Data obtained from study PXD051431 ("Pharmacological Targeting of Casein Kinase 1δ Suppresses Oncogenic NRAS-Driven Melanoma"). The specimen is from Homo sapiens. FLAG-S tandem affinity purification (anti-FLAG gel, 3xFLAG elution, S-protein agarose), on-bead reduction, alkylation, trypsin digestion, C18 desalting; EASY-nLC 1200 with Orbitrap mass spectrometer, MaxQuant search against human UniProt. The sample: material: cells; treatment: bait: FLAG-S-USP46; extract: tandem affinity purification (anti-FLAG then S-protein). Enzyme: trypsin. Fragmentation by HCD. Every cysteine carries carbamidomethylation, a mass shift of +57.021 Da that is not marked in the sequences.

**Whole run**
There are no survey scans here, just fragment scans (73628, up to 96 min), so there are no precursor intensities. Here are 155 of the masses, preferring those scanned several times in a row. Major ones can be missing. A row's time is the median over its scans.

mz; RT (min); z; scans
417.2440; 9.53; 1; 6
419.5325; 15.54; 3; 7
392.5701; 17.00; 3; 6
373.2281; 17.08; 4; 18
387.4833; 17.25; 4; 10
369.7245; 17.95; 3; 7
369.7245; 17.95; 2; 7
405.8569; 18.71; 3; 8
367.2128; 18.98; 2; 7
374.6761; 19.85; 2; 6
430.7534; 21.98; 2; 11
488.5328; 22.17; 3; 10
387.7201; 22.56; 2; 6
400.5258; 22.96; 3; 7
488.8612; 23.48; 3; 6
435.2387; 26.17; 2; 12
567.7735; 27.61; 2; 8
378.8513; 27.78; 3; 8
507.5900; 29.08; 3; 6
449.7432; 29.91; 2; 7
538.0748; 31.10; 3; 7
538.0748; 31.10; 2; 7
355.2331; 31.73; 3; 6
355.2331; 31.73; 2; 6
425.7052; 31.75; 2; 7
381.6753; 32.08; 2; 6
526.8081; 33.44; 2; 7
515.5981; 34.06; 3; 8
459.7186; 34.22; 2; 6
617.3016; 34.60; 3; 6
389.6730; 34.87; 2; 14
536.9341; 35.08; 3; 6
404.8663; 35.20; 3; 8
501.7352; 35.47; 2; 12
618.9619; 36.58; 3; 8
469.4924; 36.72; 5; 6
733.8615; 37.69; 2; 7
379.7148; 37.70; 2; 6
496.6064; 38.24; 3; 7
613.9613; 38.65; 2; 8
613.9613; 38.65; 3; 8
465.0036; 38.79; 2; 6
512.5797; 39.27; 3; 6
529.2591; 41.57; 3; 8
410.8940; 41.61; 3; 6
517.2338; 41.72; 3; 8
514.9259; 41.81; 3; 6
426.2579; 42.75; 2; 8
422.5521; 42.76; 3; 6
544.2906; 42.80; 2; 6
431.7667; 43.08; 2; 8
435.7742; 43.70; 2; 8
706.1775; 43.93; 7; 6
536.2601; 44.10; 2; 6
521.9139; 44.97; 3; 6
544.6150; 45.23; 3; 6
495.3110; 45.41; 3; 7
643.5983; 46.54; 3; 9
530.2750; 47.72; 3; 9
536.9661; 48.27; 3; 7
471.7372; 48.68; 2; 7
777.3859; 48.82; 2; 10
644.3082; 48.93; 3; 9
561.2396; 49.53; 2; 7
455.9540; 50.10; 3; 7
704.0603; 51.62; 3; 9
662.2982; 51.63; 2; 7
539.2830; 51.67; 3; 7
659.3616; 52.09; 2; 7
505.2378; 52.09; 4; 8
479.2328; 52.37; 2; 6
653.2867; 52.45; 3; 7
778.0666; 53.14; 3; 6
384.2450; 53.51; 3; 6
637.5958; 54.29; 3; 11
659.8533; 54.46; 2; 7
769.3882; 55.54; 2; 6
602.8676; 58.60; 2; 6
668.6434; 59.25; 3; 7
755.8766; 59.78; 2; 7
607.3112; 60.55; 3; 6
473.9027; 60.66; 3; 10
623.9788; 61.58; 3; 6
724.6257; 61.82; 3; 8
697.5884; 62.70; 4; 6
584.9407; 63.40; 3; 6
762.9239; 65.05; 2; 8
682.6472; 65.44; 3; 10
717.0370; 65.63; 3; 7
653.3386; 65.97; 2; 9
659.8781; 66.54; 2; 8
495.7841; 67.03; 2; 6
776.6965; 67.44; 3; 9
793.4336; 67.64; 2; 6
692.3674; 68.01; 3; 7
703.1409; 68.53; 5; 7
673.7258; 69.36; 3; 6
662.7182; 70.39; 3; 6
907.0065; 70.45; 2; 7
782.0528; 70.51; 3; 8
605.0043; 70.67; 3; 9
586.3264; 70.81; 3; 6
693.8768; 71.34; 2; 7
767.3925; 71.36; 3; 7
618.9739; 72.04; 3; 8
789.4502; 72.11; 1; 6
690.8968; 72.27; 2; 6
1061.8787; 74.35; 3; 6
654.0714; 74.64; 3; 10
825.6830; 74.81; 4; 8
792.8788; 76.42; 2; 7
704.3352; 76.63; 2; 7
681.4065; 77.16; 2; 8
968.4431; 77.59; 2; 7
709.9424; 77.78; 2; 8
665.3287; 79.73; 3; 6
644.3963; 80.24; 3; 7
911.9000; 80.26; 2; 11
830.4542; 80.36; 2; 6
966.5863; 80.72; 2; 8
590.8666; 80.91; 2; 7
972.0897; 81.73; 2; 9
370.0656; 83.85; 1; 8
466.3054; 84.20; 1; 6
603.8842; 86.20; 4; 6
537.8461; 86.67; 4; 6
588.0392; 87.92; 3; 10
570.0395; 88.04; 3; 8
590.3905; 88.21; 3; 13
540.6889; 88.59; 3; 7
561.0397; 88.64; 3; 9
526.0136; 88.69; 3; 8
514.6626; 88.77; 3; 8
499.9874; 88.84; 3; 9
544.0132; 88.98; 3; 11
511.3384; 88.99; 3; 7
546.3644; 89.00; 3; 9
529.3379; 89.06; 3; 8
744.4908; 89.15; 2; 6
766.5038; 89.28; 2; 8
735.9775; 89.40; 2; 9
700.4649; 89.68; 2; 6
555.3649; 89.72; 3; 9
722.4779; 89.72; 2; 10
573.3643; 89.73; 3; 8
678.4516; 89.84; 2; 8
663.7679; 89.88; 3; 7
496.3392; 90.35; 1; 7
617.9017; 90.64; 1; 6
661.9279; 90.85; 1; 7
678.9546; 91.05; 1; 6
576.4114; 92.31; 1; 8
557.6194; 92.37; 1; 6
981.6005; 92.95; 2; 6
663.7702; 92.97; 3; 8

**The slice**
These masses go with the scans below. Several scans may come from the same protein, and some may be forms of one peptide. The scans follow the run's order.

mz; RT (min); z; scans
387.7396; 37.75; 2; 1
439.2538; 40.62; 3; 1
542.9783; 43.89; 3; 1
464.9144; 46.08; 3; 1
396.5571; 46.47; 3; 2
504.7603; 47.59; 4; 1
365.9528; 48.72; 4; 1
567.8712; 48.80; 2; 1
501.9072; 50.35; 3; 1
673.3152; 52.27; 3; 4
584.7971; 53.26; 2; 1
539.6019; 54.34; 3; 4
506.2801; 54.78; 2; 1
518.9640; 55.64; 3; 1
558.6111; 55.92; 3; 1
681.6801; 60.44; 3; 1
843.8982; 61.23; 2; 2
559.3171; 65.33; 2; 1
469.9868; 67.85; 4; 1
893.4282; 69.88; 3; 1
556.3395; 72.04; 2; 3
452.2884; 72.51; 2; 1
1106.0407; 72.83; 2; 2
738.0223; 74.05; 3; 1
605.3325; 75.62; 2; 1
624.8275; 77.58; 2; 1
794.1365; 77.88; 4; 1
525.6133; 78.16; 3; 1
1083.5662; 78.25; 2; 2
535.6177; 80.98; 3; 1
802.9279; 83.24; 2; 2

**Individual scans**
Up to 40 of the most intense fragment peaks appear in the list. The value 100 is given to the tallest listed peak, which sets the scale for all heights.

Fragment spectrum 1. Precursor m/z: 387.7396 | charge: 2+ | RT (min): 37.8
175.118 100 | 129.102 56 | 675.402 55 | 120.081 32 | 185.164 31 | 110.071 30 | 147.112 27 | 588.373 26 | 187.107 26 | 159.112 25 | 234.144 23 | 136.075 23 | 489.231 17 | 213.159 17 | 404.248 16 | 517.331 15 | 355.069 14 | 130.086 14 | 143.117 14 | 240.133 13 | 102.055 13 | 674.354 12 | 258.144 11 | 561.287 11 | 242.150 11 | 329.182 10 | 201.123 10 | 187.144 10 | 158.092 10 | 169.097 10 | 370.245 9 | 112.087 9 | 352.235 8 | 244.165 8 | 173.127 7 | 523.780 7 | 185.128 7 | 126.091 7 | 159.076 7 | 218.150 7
Peak identities:
| m/z | ion |
|---|---|
| 147.112 | y1 |
| 234.144 | y2 |
| 404.248 | y4 |
| 517.331 | y5 |
| 588.373 | y6 |
| 675.402 | y7 |
| 187.107 | b2 |
| 258.144 | b3 |
| 129.102 | y1-H2O |
| 130.086 | y1-NH3 |
| 169.097 | b2-H2O |
| 240.133 | b3-H2O |
| 159.112 | a2 |
| 242.150 | internal-ALG |
| 329.182 | internal-SALG |
Match: VSALGLSK (firm, 99%)

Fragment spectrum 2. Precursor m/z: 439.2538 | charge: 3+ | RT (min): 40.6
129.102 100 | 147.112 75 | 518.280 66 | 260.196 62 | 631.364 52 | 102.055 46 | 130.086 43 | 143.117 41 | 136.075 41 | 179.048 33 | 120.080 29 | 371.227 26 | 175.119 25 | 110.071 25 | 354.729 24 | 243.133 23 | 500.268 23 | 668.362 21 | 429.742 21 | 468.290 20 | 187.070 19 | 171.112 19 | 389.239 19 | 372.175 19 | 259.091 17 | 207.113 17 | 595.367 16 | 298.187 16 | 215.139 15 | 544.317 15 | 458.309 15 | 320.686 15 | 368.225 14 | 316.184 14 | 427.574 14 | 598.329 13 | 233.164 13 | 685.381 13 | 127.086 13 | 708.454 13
Peak identities:
| m/z | ion |
|---|---|
| 147.112 | y1 |
| 260.196 | y2 |
| 389.239 | y3 |
| 518.280 | y4 |
| 631.364 | y5 |
| 316.184 | y5²⁺ |
| 129.102 | b2²⁺ |
| 685.381 | b6 |
| 130.086 | y1-NH3 |
| 371.227 | y3-H2O |
| 500.268 | y4-H2O |
| 668.362 | b6-NH3 |
| 187.070 | internal-EG |
| 215.139 | internal-LE-CO |
| 243.133 | internal-LE |
| 259.091 | internal-EE |
| 372.175 | internal-ELE |
| 102.055 | immonium E |
Match: KKLEGELEELK (firm, 99%)

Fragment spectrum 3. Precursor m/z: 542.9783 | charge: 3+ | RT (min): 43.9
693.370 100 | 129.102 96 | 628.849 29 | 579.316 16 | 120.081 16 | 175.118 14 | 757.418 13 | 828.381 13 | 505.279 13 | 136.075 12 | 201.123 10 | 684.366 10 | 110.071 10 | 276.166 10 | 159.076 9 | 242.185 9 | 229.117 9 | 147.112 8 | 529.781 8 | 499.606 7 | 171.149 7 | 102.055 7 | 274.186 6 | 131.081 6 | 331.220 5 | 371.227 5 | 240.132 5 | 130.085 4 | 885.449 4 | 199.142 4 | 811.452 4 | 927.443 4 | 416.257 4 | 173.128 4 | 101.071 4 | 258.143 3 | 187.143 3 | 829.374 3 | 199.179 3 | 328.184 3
Peak identities:
| m/z | ion |
|---|---|
| 175.118 | y1 |
| 331.220 | y2 |
| 529.781 | y8²⁺ |
| 579.316 | y9²⁺ |
| 628.849 | y10²⁺ |
| 693.370 | y11²⁺ |
| 757.418 | y12²⁺ |
| 505.279 | y12³⁺ |
| 242.185 | b2 |
| 371.227 | b3 |
| 684.366 | y11-H2O²⁺ |
| 171.149 | internal-VV-CO |
| 199.142 | internal-VV |
| 201.123 | internal-EV-CO |
| 229.117 | internal-EV |
| 240.132 | internal-KE-H2O |
| 258.143 | internal-KE |
| 328.184 | internal-EVV |
| 101.071 | immonium Q |
| 102.055 | immonium E |
Match: LKEVVLQVEEERR (firm, 99%)

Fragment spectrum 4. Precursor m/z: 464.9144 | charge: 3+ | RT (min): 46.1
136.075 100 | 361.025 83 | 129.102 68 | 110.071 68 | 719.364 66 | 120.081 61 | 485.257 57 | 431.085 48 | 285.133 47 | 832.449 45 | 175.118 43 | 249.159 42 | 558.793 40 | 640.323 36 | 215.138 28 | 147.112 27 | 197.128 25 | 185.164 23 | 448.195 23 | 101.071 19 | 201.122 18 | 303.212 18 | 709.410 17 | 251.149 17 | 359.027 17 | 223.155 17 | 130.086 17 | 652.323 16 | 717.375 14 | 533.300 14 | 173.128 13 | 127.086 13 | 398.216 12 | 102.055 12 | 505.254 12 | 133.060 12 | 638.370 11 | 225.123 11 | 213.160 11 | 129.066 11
Peak identities:
| m/z | ion |
|---|---|
| 175.118 | y1 |
| 303.212 | y2 |
| 533.300 | y4 |
| 719.364 | y6 |
| 832.449 | y7 |
| 485.257 | y8²⁺ |
| 558.793 | y9²⁺ |
| 640.323 | y10²⁺ |
| 249.159 | a2 |
| 223.155 | internal-HI-CO |
| 251.149 | internal-HI |
| 285.133 | internal-FH |
| 398.216 | internal-FHI |
| 448.195 | internal-YFH |
| 102.055 | immonium E |
| 110.071 | immonium H |
| 120.081 | immonium F |
| 136.075 | immonium Y |
Match: LYFHIGETEKR (firm, 99%)

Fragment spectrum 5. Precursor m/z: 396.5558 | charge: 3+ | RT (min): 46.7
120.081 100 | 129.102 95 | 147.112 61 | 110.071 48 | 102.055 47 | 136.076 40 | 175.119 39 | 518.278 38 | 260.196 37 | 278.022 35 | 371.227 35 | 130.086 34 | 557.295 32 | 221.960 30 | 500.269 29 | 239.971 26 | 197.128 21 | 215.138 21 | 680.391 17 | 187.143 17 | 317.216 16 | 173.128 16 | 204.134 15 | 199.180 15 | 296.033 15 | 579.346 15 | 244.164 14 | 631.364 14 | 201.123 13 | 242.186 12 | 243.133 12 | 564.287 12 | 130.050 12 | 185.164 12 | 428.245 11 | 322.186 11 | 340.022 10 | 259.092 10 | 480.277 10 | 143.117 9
Compared with scan 2, this peptide measures about 128.09 Da lighter. Shared peaks include scan 2's y1, y2, y4 and y5. Shifted by that mass: that scan's b6 to 557.295 (b5 here).
Peak identities:
| m/z | ion |
|---|---|
| 147.112 | y1 |
| 260.196 | y2 |
| 518.278 | y4 |
| 631.364 | y5 |
| 242.186 | b2 |
| 371.227 | b3 |
| 428.245 | b4 |
| 557.295 | b5 |
| 129.102 | y1-H2O |
| 130.086 | y1-NH3 |
| 500.269 | y4-H2O |
| 102.055 | immonium E |
Match: KLEGELEELK (firm, 99%)

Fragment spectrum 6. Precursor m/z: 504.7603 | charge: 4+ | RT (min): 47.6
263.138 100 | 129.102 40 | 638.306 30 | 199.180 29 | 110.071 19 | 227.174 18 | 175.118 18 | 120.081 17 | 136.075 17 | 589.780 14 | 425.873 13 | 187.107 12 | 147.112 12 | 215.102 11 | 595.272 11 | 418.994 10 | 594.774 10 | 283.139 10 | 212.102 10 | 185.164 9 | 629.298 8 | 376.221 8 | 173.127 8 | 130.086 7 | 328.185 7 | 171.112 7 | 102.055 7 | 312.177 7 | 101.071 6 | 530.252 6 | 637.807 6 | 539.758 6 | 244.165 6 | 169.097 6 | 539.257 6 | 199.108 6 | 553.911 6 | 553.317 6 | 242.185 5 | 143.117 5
Peak identities:
| m/z | ion |
|---|---|
| 175.118 | y1 |
| 312.177 | y2 |
| 553.317 | y4 |
| 539.257 | y8²⁺ |
| 589.780 | y9²⁺ |
| 638.306 | y10²⁺ |
| 425.873 | y10³⁺ |
| 227.174 | b2 |
| 530.252 | y8-H2O²⁺ |
| 629.298 | y10-H2O²⁺ |
| 199.180 | a2 |
| 328.185 | internal-LVD |
| 101.071 | immonium Q |
| 102.055 | immonium E |
| 110.071 | immonium H |
| 539.758 | y8²⁺ isotope |
Match: ILVDVSNPTEQ(+0.98)EHLQHR (fair, 80%) / ILVDVSNPTEQEHLQ(+0.98)HR (speculative, 5%) / other (speculative, 15%)
Localization is not certain.

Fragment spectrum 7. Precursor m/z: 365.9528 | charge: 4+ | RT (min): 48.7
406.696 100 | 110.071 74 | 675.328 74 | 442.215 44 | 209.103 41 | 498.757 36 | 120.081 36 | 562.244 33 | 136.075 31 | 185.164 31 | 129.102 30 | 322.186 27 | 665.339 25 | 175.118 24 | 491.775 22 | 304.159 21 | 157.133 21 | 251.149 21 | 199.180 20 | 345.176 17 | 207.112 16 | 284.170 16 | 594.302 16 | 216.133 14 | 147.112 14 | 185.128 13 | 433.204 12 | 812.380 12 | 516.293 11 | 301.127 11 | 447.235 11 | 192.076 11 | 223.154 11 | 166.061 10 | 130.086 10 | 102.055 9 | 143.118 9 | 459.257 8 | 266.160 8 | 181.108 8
Peak identities:
| m/z | ion |
|---|---|
| 147.112 | y1 |
| 284.170 | y2 |
| 447.235 | y3 |
| 594.302 | y4 |
| 665.339 | y5 |
| 216.133 | b2 |
| 345.176 | b3 |
| 129.102 | y1-H2O |
| 130.086 | y1-NH3 |
| 266.160 | y2-H2O |
| 102.055 | immonium E |
| 110.071 | immonium H |
| 120.081 | immonium F |
| 136.075 | immonium Y |
Match: SKEPQLIAFYHK (firm, 99%)

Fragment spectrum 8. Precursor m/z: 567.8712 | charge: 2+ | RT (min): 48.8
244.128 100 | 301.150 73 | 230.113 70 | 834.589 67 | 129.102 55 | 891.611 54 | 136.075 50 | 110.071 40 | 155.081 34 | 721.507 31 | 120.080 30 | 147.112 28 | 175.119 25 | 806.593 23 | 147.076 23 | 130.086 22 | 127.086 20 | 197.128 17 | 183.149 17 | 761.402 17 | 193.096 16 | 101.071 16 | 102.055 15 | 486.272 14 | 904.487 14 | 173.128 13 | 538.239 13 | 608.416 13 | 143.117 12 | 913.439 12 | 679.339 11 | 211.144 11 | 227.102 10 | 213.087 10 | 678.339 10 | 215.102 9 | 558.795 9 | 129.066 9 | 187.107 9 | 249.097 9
Peak identities:
| m/z | ion |
|---|---|
| 147.076 | y1 |
| 244.128 | y2 |
| 301.150 | y3 |
| 608.416 | b5 |
| 721.507 | b6 |
| 834.589 | b7 |
| 891.611 | b8 |
| 129.066 | y1-H2O |
| 227.102 | y2-NH3 |
| 806.593 | a7 |
| 101.071 | immonium Q |
Match: KRPIILIGPQ (firm, 99%)

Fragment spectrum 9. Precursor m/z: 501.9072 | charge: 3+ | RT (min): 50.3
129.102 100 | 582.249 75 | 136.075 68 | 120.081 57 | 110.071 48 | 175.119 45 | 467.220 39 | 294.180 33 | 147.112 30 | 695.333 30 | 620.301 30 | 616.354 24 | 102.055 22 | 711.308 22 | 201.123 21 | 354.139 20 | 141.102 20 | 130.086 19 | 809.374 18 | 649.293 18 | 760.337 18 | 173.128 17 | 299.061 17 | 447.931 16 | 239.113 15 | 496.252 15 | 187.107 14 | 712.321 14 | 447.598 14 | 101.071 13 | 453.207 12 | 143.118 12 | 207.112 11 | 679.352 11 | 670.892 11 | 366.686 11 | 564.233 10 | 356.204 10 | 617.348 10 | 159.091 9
Peak identities:
| m/z | ion |
|---|---|
| 175.119 | y1 |
| 467.220 | y3 |
| 239.113 | b2 |
| 354.139 | b3 |
| 453.207 | b4 |
| 582.249 | b5 |
| 695.333 | b6 |
| 809.374 | b7 |
| 564.233 | b5-H2O |
| 102.055 | immonium E |
| 110.071 | immonium H |
| 136.075 | immonium Y |
Match: THDVELNLDYER (firm, 99%)

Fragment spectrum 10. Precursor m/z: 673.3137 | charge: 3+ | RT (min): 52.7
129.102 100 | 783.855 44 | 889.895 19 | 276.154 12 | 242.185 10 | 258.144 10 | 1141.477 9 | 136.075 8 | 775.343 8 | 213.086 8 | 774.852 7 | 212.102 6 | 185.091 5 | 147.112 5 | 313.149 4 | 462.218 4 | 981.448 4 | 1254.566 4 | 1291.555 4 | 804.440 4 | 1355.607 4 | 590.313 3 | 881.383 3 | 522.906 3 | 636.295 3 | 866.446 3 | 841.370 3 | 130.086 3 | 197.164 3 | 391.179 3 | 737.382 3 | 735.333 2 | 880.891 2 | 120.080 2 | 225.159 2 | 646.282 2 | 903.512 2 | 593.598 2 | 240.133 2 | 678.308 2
Peak identities:
| m/z | ion |
|---|---|
| 147.112 | y1 |
| 276.154 | y2 |
| 462.218 | y4 |
| 590.313 | y5 |
| 774.852 | y14²⁺ |
| 880.891 | y16²⁺ |
| 258.144 | b2 |
| 129.102 | y1-H2O |
| 130.086 | y1-NH3 |
| 240.133 | b2-H2O |
Match: EKPDQ(+0.98)DAEGKAEEKEGEK (fair, 75%) / other (speculative, 25%)

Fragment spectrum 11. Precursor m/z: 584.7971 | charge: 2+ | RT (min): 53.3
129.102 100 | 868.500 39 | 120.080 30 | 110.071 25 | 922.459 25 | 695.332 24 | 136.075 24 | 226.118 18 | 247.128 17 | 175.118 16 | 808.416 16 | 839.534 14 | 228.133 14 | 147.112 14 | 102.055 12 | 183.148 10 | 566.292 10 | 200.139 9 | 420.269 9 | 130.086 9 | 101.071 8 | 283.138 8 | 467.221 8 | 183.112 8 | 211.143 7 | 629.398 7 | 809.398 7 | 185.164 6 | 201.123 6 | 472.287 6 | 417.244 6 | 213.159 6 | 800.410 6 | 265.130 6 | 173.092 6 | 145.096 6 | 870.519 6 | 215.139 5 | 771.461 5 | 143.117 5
Peak identities:
| m/z | ion |
|---|---|
| 247.128 | y2 |
| 215.139 | b2 |
| 467.221 | b4 |
| 566.292 | b5 |
| 695.332 | b6 |
| 808.416 | b7 |
| 922.459 | b8 |
| 102.055 | immonium E |
| 110.071 | immonium H |
Match: LTHDVELNLD (firm, 99%)

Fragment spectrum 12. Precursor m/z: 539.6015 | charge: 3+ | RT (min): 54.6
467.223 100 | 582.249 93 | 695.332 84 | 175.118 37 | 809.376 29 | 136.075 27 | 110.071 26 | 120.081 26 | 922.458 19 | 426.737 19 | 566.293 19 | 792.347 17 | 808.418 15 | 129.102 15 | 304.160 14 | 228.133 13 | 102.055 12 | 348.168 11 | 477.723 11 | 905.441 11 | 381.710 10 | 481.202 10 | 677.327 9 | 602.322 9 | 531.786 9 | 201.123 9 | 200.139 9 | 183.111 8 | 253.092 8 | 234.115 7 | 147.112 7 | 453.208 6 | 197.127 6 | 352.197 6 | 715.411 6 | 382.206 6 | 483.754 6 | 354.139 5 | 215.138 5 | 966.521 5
Against scan 9, this peptide measures about 113.08 Da heavier. Recurring here: that scan's y1. Moved by the same mass: scan 9's b2 to 352.197 (b3 here), b3 to 467.223 (b4 here), b4 to 566.293 (b5 here), b5 to 695.332 (b6 here), b6 to 808.418 (b7 here).
Peak identities:
| m/z | ion |
|---|---|
| 175.118 | y1 |
| 304.160 | y2 |
| 582.249 | y4 |
| 809.376 | y6 |
| 215.138 | b2 |
| 352.197 | b3 |
| 467.223 | b4 |
| 234.115 | b4²⁺ |
| 566.293 | b5 |
| 695.332 | b6 |
| 348.168 | b6²⁺ |
| 808.418 | b7 |
| 922.458 | b8 |
| 792.347 | y6-NH3 |
| 197.127 | b2-H2O |
| 677.327 | b6-H2O |
| 905.441 | b8-NH3 |
| 200.139 | internal-LN-CO |
| 228.133 | internal-LN |
| 253.092 | internal-HD |
| 354.139 | internal-THD |
| 453.208 | internal-THDV |
| 481.202 | internal-HDVE |
| 102.055 | immonium E |
| 110.071 | immonium H |
| 136.075 | immonium Y |
Match: LTHDVELNLDYER (firm, 99%)

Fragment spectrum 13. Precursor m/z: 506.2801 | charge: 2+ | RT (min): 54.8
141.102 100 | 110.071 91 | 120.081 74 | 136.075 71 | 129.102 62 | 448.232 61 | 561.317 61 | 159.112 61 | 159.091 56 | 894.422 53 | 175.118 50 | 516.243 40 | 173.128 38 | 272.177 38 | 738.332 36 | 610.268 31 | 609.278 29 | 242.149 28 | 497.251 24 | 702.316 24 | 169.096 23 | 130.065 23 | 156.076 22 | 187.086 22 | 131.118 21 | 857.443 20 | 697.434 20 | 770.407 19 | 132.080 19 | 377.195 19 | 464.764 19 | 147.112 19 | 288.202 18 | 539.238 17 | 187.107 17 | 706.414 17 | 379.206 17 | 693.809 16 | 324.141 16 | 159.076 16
Peak identities:
| m/z | ion |
|---|---|
| 147.112 | y1 |
| 770.407 | y6 |
| 242.149 | b2 |
| 129.102 | y1-H2O |
| 706.414 | y6-CH4SO |
| 377.195 | y6-NH3²⁺ |
| 136.075 | immonium Y |
Match: LQLSLYM(+15.99)K (good, 90%)
Further peaks fit a co-eluting peptide: LWADHGVQACFGR [z=3] - y1 175.118, y3 379.206, y4 539.238, y6 738.332, y8 894.422

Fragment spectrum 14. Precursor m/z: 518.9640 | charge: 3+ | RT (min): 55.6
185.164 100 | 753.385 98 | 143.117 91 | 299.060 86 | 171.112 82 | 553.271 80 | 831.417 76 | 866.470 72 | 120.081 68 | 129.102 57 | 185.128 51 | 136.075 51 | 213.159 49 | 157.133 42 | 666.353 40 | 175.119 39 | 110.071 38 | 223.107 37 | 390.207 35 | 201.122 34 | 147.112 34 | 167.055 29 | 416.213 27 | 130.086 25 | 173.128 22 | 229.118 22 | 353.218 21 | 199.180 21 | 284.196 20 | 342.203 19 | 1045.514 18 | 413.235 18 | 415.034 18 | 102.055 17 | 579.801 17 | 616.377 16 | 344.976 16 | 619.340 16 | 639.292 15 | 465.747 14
Peak identities:
| m/z | ion |
|---|---|
| 147.112 | y1 |
| 619.340 | y5 |
| 831.417 | y7 |
| 416.213 | y7²⁺ |
| 465.747 | y8²⁺ |
| 1045.514 | y9 |
| 579.801 | y10²⁺ |
| 213.159 | b2 |
| 284.196 | b3 |
| 129.102 | y1-H2O |
| 130.086 | y1-NH3 |
| 185.164 | a2 |
| 342.203 | internal-LLD |
| 413.235 | internal-ALLD |
| 102.055 | immonium E |
Match: VLALLDVPDKSQEK (firm, 99%)

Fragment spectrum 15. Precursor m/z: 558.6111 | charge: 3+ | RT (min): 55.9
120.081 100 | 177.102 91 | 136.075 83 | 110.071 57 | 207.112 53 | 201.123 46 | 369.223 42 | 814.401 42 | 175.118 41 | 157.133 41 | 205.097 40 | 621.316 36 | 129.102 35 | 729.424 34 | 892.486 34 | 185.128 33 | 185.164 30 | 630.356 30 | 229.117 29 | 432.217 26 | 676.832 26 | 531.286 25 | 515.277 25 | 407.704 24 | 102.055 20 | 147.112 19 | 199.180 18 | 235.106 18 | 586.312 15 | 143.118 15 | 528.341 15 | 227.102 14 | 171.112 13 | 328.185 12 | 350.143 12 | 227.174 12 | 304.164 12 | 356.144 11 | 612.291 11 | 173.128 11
Peak identities:
| m/z | ion |
|---|---|
| 175.118 | y1 |
| 432.217 | y4 |
| 531.286 | y5 |
| 630.356 | y6 |
| 729.424 | y7 |
| 892.486 | y8 |
| 515.277 | y9²⁺ |
| 621.316 | y11²⁺ |
| 205.097 | b2 |
| 304.164 | b3 |
| 676.832 | b13-H2O²⁺ |
| 177.102 | a2 |
| 201.123 | internal-VE-CO |
| 227.102 | internal-EP |
| 229.117 | internal-VE |
| 350.143 | internal-PDH |
| 102.055 | immonium E |
| 110.071 | immonium H |
| 120.081 | immonium F |
| 136.075 | immonium Y |
Match: GFVEPDHYVVVGAQ(+0.98)R (good, 90%)

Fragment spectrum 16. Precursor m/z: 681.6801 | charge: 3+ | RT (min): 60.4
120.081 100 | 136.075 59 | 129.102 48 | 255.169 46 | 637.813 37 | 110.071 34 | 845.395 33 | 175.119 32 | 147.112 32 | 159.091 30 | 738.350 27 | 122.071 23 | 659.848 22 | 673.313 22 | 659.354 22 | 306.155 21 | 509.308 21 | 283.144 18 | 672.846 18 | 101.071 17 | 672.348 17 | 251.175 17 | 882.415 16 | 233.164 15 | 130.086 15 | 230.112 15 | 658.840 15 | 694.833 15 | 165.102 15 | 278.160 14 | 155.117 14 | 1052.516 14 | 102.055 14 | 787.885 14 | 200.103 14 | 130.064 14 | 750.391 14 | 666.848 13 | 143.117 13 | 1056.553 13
Peak identities:
| m/z | ion |
|---|---|
| 175.119 | y1 |
| 637.813 | y10²⁺ |
| 694.833 | y11²⁺ |
| 738.350 | y12²⁺ |
| 787.885 | y13²⁺ |
| 845.395 | y14²⁺ |
| 255.169 | b2 |
| 101.071 | immonium Q |
| 102.055 | immonium E |
| 110.071 | immonium H |
Match: (+27.99)-ILVDVSNPTEQEHLQHR (speculative, 30%) / other (fair, 70%)

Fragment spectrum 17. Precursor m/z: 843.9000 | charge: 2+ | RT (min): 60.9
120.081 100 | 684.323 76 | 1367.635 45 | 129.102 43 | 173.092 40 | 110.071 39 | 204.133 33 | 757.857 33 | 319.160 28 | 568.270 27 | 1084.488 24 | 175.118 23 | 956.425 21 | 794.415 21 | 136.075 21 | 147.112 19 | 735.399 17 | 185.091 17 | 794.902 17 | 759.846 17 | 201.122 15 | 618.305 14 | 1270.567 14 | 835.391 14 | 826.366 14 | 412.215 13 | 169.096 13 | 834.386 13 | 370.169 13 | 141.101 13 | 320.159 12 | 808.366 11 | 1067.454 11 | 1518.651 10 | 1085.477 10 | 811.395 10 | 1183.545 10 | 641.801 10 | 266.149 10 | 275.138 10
Peak identities:
| m/z | ion |
|---|---|
| 370.169 | y3 |
| 956.425 | y8 |
| 1084.488 | y9 |
| 1183.545 | y10 |
| 1270.567 | y11 |
| 1367.635 | y12 |
| 684.323 | y12²⁺ |
| 757.857 | y13²⁺ |
| 173.092 | b2 |
| 320.159 | b3 |
| 1067.454 | y9-NH3 |
| 835.391 | prec-NH3²⁺ |
| 185.091 | internal-PS |
| 412.215 | internal-PSVQ |
| 110.071 | immonium H |
| 120.081 | immonium F |
Match: TAFPSVQINTEEHVD (firm, 99%)

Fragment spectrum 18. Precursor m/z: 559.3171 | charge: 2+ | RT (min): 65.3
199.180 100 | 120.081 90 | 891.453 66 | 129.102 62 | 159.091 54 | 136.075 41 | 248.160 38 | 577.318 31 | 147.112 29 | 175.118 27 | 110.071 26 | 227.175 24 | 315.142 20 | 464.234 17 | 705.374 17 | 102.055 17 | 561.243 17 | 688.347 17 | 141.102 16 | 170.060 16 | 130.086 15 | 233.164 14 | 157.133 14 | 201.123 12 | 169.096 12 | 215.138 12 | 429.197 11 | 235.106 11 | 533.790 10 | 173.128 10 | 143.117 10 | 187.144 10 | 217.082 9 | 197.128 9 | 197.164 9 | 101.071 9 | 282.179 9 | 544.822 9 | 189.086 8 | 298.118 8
Peak identities:
| m/z | ion |
|---|---|
| 147.112 | y1 |
| 248.160 | y2 |
| 464.234 | y4 |
| 577.318 | y5 |
| 705.374 | y6 |
| 891.453 | y7 |
| 227.175 | b2 |
| 129.102 | y1-H2O |
| 130.086 | y1-NH3 |
| 688.347 | y6-NH3 |
| 199.180 | a2 |
| 187.144 | internal-LT-CO |
| 189.086 | internal-TD-CO |
| 197.128 | internal-LT-H2O |
| 215.138 | internal-LT |
| 217.082 | internal-TD |
| 315.142 | internal-WQ |
| 101.071 | immonium Q |
| 159.091 | immonium W |
Match: LIWQLTDTK (firm, 99%)

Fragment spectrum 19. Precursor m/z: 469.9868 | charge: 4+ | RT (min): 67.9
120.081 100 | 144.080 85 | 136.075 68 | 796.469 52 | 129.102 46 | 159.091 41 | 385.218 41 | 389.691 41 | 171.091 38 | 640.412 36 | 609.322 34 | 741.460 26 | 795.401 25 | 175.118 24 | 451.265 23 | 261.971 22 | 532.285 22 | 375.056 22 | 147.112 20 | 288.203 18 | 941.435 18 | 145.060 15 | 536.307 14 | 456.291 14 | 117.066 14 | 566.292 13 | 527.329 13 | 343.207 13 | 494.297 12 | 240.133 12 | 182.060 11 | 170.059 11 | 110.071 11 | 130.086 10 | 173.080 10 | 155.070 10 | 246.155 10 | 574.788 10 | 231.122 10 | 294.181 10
Peak identities:
| m/z | ion |
|---|---|
| 175.118 | y1 |
| 288.203 | y2 |
| 451.265 | y3 |
| 566.292 | y4 |
| 941.435 | y7 |
| 385.218 | b3 |
| 532.285 | b4 |
| 574.788 | b9²⁺ |
| 120.081 | immonium F |
| 136.075 | immonium Y |
Match: RLDFFEKPDYDYLR (firm, 99%)

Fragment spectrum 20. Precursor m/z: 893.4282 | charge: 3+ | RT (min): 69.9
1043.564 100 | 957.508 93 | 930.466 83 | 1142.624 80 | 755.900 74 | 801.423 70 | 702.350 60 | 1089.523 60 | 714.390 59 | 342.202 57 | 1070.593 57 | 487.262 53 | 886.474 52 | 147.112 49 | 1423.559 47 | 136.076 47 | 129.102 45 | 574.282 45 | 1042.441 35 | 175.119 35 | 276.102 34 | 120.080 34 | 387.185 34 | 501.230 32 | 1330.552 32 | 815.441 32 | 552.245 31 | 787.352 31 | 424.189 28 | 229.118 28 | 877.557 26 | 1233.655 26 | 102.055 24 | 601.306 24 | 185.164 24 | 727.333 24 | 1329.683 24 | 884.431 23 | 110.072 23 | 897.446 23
Peak identities:
| m/z | ion |
|---|---|
| 147.112 | y1 |
| 714.390 | y6 |
| 801.423 | y7 |
| 930.466 | y8 |
| 1142.624 | y10 |
| 1089.523 | y19²⁺ |
| 387.185 | b4 |
| 501.230 | b5 |
| 1423.559 | b13 |
| 129.102 | y1-H2O |
| 229.118 | internal-ID |
| 342.202 | internal-VLE |
| 102.055 | immonium E |
| 110.072 | immonium H |
| 120.080 | immonium F |
| 136.076 | immonium Y |
Match: TGIDNPM(+15.99)FDTEEGIVLESPHYAVK (good, 90%)
Further peaks fit a co-eluting peptide: YIM(+15.99)QYIAAITNPSQR [z=2] - y1 175.119, b3 424.189, y4 487.262, b4 552.245, y5 601.306, y6 702.350, y8 886.474, y9 957.508, y10 1070.593, y11 1233.655

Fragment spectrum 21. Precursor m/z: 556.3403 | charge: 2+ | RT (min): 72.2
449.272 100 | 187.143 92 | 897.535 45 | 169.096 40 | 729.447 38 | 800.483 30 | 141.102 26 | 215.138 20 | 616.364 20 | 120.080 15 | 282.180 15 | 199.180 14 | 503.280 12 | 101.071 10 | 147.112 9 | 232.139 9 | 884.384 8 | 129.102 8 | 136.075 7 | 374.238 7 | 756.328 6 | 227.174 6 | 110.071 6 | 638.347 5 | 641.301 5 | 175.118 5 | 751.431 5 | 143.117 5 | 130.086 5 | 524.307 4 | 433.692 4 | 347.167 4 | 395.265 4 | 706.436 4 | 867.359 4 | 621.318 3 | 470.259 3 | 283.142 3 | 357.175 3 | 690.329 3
Peak identities:
| m/z | ion |
|---|---|
| 147.112 | y1 |
| 374.238 | y3 |
| 503.280 | y4 |
| 616.364 | y5 |
| 729.447 | y6 |
| 800.483 | y7 |
| 897.535 | y8 |
| 449.272 | y8²⁺ |
| 215.138 | b2 |
| 129.102 | y1-H2O |
| 130.086 | y1-NH3 |
| 187.143 | a2 |
| 141.102 | internal-PA-CO |
| 169.096 | internal-PA |
| 199.180 | internal-LL-CO |
| 227.174 | internal-LL |
| 282.180 | internal-LPA |
| 357.175 | internal-LEN |
| 395.265 | internal-LPAL |
| 470.259 | internal-LLEN |
| 524.307 | internal-PALLE |
| 638.347 | internal-PALLEN |
Match: TLPALLENLK (firm, 99%)

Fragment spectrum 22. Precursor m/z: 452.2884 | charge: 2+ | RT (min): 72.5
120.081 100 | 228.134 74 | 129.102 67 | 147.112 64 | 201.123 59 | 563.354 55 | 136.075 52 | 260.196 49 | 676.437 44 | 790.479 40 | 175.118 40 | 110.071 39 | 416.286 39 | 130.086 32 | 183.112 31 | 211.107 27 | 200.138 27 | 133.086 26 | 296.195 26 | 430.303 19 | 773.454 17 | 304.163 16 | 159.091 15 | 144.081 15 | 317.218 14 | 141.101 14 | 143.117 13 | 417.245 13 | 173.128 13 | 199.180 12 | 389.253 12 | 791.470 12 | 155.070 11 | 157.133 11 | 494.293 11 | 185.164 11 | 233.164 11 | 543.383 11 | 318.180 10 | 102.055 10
Peak identities:
| m/z | ion |
|---|---|
| 147.112 | y1 |
| 260.196 | y2 |
| 416.286 | y4 |
| 563.354 | y5 |
| 676.437 | y6 |
| 790.479 | y7 |
| 228.134 | b2 |
| 129.102 | y1-H2O |
| 130.086 | y1-NH3 |
| 773.454 | y7-NH3 |
| 211.107 | b2-NH3 |
| 200.138 | a2 |
| 304.163 | internal-FGV |
| 318.180 | internal-IFG |
| 120.081 | immonium F |
Match: LNIFGVIK (firm, 99%)

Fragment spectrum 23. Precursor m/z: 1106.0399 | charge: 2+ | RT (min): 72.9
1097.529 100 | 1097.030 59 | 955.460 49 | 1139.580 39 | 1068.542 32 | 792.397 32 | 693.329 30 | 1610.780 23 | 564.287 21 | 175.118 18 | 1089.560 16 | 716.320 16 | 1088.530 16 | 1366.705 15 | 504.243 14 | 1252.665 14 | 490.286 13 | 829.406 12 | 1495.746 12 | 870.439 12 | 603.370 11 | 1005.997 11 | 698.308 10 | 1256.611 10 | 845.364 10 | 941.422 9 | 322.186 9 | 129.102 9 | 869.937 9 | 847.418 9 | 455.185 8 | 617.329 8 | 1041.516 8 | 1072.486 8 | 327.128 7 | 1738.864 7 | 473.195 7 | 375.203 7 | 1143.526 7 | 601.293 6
Peak identities:
| m/z | ion |
|---|---|
| 175.118 | y1 |
| 322.186 | y2 |
| 564.287 | y4 |
| 693.329 | y5 |
| 792.397 | y6 |
| 955.460 | y7 |
| 1068.542 | y8 |
| 1139.580 | y9 |
| 1252.665 | y10 |
| 1366.705 | y11 |
| 1495.746 | y12 |
| 1610.780 | y13 |
| 1738.864 | y14 |
| 869.937 | y14²⁺ |
| 1005.997 | y17²⁺ |
| 1041.516 | y18²⁺ |
| 473.195 | b5 |
| 601.293 | b6 |
| 716.320 | b7 |
| 845.364 | b8 |
| 1072.486 | b10 |
| 1143.526 | b11 |
| 1256.611 | b12 |
| 327.128 | b4-H2O |
| 455.185 | b5-H2O |
| 698.308 | b7-H2O |
| 1097.030 | prec-H2O²⁺ |
| 1097.529 | prec-NH3²⁺ |
| 870.439 | y14²⁺ isotope |
Match: EAGSQKDENLALYVENQFR (firm, 99%)

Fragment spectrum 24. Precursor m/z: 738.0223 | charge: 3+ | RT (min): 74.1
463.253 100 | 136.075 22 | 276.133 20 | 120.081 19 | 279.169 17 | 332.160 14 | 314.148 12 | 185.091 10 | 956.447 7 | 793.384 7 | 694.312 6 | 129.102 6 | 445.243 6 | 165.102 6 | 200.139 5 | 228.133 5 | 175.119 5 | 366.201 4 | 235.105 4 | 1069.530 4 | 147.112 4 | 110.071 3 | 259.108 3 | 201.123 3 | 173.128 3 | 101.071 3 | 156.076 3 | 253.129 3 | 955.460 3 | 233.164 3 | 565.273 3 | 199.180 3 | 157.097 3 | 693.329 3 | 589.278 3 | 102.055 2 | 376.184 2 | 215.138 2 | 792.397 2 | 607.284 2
Peak identities:
| m/z | ion |
|---|---|
| 175.119 | y1 |
| 565.273 | y4 |
| 694.312 | y5 |
| 793.384 | y6 |
| 956.447 | y7 |
| 1069.530 | y8 |
| 102.055 | a1 |
| 101.071 | immonium Q |
| 120.081 | immonium F |
| 136.075 | immonium Y |
Match: EAGSQKDENLALYVENQ(+0.98)FR (tentative, 45%) / EAGSQKDENLALYVEN(+0.98)QFR (tentative, 40%)
Localization is not certain.

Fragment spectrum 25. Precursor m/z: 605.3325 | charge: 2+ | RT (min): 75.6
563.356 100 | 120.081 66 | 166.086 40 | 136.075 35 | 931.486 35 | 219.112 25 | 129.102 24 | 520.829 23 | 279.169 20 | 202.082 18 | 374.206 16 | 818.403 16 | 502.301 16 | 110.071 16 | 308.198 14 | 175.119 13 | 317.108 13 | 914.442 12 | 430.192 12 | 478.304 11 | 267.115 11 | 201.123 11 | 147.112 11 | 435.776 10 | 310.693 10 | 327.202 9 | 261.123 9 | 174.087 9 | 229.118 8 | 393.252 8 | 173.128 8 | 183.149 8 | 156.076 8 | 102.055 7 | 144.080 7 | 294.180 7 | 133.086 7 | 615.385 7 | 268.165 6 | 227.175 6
Peak identities:
| m/z | ion |
|---|---|
| 166.086 | y1 |
| 279.169 | y2 |
| 202.082 | b2 |
| 317.108 | b3 |
| 430.192 | b4 |
| 818.403 | b7 |
| 931.486 | b8 |
| 174.087 | a2 |
| 374.206 | internal-PYI |
| 502.301 | internal-LKPY |
| 120.081 | immonium F |
| 136.075 | immonium Y |
Match: NSDLKPYIIF (firm, 99%)

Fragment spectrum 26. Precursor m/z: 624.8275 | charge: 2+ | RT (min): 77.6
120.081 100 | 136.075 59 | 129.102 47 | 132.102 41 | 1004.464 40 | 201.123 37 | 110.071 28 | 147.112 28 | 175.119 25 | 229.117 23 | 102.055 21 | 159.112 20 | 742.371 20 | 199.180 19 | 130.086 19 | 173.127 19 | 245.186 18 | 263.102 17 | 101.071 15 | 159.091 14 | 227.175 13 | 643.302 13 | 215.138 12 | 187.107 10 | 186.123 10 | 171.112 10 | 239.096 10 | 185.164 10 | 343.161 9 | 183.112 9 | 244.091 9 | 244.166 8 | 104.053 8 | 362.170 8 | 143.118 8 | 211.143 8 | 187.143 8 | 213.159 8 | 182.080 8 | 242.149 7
Peak identities:
| m/z | ion |
|---|---|
| 132.102 | y1 |
| 245.186 | y2 |
| 186.123 | b2 |
| 643.302 | b6 |
| 742.371 | b7 |
| 1004.464 | b9 |
| 227.175 | y2-H2O |
| 343.161 | internal-VNE |
| 362.170 | internal-VFD |
| 102.055 | immonium E |
| 120.081 | immonium F |
Match: GKDVNEVFDLL (firm, 99%)

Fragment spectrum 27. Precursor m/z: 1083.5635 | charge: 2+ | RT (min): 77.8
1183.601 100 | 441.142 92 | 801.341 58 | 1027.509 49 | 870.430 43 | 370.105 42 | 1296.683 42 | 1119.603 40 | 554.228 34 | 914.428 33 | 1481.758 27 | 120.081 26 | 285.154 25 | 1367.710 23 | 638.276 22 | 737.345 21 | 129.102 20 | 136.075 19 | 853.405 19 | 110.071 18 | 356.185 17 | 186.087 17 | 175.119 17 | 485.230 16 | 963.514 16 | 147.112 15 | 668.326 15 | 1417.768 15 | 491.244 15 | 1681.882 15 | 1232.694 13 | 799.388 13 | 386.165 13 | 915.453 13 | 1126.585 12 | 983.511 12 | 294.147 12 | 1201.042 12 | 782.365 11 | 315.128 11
Peak identities:
| m/z | ion |
|---|---|
| 147.112 | y1 |
| 491.244 | y4 |
| 638.276 | y5 |
| 801.341 | y6 |
| 914.428 | y7 |
| 1027.509 | y8 |
| 1126.585 | y9 |
| 1183.601 | y10 |
| 1296.683 | y11 |
| 1367.710 | y12 |
| 1481.758 | y13 |
| 1681.882 | y15 |
| 285.154 | b3 |
| 485.230 | b5 |
| 799.388 | b8 |
| 870.430 | b9 |
| 983.511 | b10 |
| 129.102 | y1-H2O |
| 737.345 | y6-CH4SO |
| 963.514 | y8-CH4SO |
| 1119.603 | y10-CH4SO |
| 1417.768 | y13-CH4SO |
| 668.326 | b7-NH3 |
| 782.365 | b8-NH3 |
| 853.405 | b9-NH3 |
| 186.087 | internal-AN |
| 315.128 | internal-NAE |
| 386.165 | internal-ANAE |
| 136.075 | immonium Y |
Match: VANAESLNAIGVLIYM(+15.99)DQTK (firm, 99%)

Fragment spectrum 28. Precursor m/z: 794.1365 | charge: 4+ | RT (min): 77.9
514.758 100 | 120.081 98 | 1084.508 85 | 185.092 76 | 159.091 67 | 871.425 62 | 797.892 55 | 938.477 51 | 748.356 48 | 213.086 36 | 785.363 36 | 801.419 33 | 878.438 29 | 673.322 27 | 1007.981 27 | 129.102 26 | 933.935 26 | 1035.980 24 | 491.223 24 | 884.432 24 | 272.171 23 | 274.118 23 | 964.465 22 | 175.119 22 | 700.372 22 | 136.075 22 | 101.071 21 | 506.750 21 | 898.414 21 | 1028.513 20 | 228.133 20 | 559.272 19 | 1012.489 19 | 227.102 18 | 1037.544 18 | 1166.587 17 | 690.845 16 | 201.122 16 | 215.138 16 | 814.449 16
Peak identities:
| m/z | ion |
|---|---|
| 175.119 | y1 |
| 272.171 | y2 |
| 700.372 | y6 |
| 801.419 | y7 |
| 938.477 | y8 |
| 1037.544 | y9 |
| 1166.587 | y10 |
| 690.845 | y12²⁺ |
| 748.356 | y13²⁺ |
| 797.892 | y14²⁺ |
| 871.425 | y15²⁺ |
| 964.465 | y16²⁺ |
| 1007.981 | y17²⁺ |
| 201.122 | b2 |
| 559.272 | b5 |
| 785.363 | b7 |
| 884.432 | b8 |
| 1012.489 | b9 |
| 506.750 | b9²⁺ |
| 185.092 | internal-DP-CO |
| 213.086 | internal-DP |
| 227.102 | internal-PE |
| 228.133 | internal-VQ |
| 274.118 | internal-SW |
| 101.071 | immonium Q |
| 120.081 | immonium F |
| 159.091 | immonium W |
Match: ISKDDPEVQFSWFVDDVEVHTAQTQPR (firm, 99%)

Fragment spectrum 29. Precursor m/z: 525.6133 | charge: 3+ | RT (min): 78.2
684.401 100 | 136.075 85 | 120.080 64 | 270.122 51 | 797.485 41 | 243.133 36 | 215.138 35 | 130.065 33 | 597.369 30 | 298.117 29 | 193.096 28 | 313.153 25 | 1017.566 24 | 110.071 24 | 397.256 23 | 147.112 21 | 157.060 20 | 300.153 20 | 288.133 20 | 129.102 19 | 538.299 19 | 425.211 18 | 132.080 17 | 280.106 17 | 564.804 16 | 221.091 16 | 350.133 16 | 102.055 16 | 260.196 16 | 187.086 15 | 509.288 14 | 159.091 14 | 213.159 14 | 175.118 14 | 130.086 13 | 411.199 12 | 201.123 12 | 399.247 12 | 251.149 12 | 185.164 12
Peak identities:
| m/z | ion |
|---|---|
| 147.112 | y1 |
| 260.196 | y2 |
| 397.256 | y3 |
| 597.369 | y5 |
| 684.401 | y6 |
| 797.485 | y7 |
| 399.247 | y7²⁺ |
| 1017.566 | y9 |
| 509.288 | y9²⁺ |
| 129.102 | y1-H2O |
| 130.086 | y1-NH3 |
| 564.804 | y10-H2O²⁺ |
| 298.117 | b2-H2O |
| 411.199 | b3-H2O |
| 102.055 | a1 |
| 288.133 | a2 |
| 193.096 | internal-GY-CO |
| 201.123 | internal-LS |
| 215.138 | internal-LE-CO |
| 221.091 | internal-GY |
| 243.133 | internal-LE |
| 251.149 | internal-LH |
| 300.153 | internal-LEG |
| 350.133 | internal-EGY |
| 425.211 | internal-SSLH |
| 110.071 | immonium H |
| 136.075 | immonium Y |
| 159.091 | immonium W |
Match: EWLEGYLSSLHLK (firm, 99%)

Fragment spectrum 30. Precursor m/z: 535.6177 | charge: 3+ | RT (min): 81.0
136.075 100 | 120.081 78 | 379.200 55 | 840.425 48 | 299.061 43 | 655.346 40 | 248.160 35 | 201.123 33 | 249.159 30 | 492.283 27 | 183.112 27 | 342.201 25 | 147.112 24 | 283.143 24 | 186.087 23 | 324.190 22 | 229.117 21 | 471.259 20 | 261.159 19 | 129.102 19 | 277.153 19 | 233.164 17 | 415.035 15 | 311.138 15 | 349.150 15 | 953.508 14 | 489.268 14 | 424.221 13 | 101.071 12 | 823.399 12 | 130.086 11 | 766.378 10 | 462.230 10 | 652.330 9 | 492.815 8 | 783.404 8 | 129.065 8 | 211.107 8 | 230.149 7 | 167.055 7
Peak identities:
| m/z | ion |
|---|---|
| 147.112 | y1 |
| 248.160 | y2 |
| 379.200 | y3 |
| 492.283 | y4 |
| 655.346 | y5 |
| 783.404 | y6 |
| 840.425 | y7 |
| 953.508 | y8 |
| 229.117 | b2 |
| 342.201 | b3 |
| 489.268 | b4 |
| 652.330 | b5 |
| 129.102 | y1-H2O |
| 130.086 | y1-NH3 |
| 230.149 | y2-H2O |
| 766.378 | y6-NH3 |
| 823.399 | y7-NH3 |
| 211.107 | b2-H2O |
| 324.190 | b3-H2O |
| 471.259 | b4-H2O |
| 201.123 | a2 |
| 186.087 | internal-GQ |
| 233.164 | internal-LF-CO |
| 249.159 | internal-YL-CO |
| 261.159 | internal-LF |
| 277.153 | internal-YL |
| 283.143 | internal-FY-CO |
| 311.138 | internal-FY |
| 349.150 | internal-GQY |
| 424.221 | internal-LFY |
| 462.230 | internal-YLGQ |
| 101.071 | immonium Q |
| 120.081 | immonium F |
| 136.075 | immonium Y |
Match: EVLFYLGQYIMTK (firm, 99%)

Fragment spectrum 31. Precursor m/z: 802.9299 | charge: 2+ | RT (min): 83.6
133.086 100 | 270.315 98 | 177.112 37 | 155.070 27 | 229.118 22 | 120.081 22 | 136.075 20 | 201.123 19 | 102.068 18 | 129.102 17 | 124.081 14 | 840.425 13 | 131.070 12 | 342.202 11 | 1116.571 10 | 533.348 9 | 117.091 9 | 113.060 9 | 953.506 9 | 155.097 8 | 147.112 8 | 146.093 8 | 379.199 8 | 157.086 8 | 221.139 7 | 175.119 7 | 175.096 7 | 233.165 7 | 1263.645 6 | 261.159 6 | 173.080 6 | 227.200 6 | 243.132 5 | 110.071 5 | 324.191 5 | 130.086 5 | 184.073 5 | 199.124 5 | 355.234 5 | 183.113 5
Same neutral mass as scan 30, at another charge, but 3 min later. Shared peaks include that scan's b2, b3, y1, y3, y7 and y8.
Peak identities:
| m/z | ion |
|---|---|
| 147.112 | y1 |
| 379.199 | y3 |
| 840.425 | y7 |
| 953.506 | y8 |
| 1116.571 | y9 |
| 1263.645 | y10 |
| 229.118 | b2 |
| 342.202 | b3 |
| 129.102 | y1-H2O |
| 130.086 | y1-NH3 |
| 324.191 | b3-H2O |
| 201.123 | a2 |
| 120.081 | immonium F |
| 136.075 | immonium Y |
Match: EVLFYLGQYIMTK (good, 90%)

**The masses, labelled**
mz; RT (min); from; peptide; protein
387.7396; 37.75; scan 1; VSALGLSK; PTK7
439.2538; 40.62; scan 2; KKLEGELEELK; MYH14
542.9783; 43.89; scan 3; LKEVVLQVEEERR; MYH14
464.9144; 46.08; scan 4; LYFHIGETEKR; TMED4
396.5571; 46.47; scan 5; KLEGELEELK; MYH14
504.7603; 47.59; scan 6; ILVDVSNPTEQ(+0.98)EHLQHR (site uncertain); STEAP3
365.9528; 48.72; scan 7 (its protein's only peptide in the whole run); SKEPQLIAFYHK; SLC9A1 (rests on one peptide)
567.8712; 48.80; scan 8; KRPIILIGPQ; PALS1
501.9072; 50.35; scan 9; THDVELNLDYER; TFRC
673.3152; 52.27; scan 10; EKPDQ(+0.98)DAEGKAEEKEGEK (uncertain); BASP1, if the peptide is right
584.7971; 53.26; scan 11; LTHDVELNLD; TFRC
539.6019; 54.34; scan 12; LTHDVELNLDYER; TFRC
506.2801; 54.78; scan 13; LQLSLYM(+15.99)K; SCARB1
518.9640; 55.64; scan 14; VLALLDVPDKSQEK; BPNT2
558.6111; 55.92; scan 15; GFVEPDHYVVVGAQ(+0.98)R; TFRC
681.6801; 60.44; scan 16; (+27.99)-ILVDVSNPTEQEHLQHR (only a guess); STEAP3, if the peptide is right
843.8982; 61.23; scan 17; TAFPSVQINTEEHVD; BPNT2
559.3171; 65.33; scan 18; LIWQLTDTK; CD276
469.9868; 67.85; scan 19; RLDFFEKPDYDYLR; CSNK1G2 (or a close relative)
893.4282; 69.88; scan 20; TGIDNPM(+15.99)FDTEEGIVLESPHYAVK; PALS1
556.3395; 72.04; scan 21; TLPALLENLK; TFRC
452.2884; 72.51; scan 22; LNIFGVIK; TFRC
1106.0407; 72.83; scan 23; EAGSQKDENLALYVENQFR; TFRC
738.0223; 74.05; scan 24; EAGSQKDENLALYVENQ(+0.98)FR (site uncertain); TFRC
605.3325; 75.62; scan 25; NSDLKPYIIF; PALS1
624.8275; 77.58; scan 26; GKDVNEVFDLL; PALS1
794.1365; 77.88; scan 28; ISKDDPEVQFSWFVDDVEVHTAQTQPR; -
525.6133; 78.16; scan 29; EWLEGYLSSLHLK; TFRC
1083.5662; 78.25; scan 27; VANAESLNAIGVLIYM(+15.99)DQTK; TFRC
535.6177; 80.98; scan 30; EVLFYLGQYIMTK; MDM2
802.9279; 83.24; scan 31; EVLFYLGQYIMTK; MDM2

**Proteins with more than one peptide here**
- Scans 2, 3 and 5: 3 peptides of Myosin-14 (MYH14, Q7Z406). These scans cover residues 1637-1647 and 1868-1880 of its 1995 residues.
- Scans 8, 20, 25 and 26: 4 peptides of Protein PALS1 (PALS1, Q8N3R9). These scans cover residues 97-120, 311-321, 479-488 and 587-596 of its 675 residues.
- Scans 9, 11, 12, 15, 21, 22, 23, 24, 27 and 29: 9 peptides of Transferrin receptor protein 1 (TFRC, P02786). These scans cover residues 156-174, 268-287, 387-409, 465-477, 601-613 and 708-717 of its 760 residues.
- Scans 14 and 17: 2 peptides of Golgi-resident adenosine 3',5'-bisphosphate 3'-phosphatase (BPNT2, Q9NX62). These scans cover residues 123-137 and 273-286 of its 359 residues.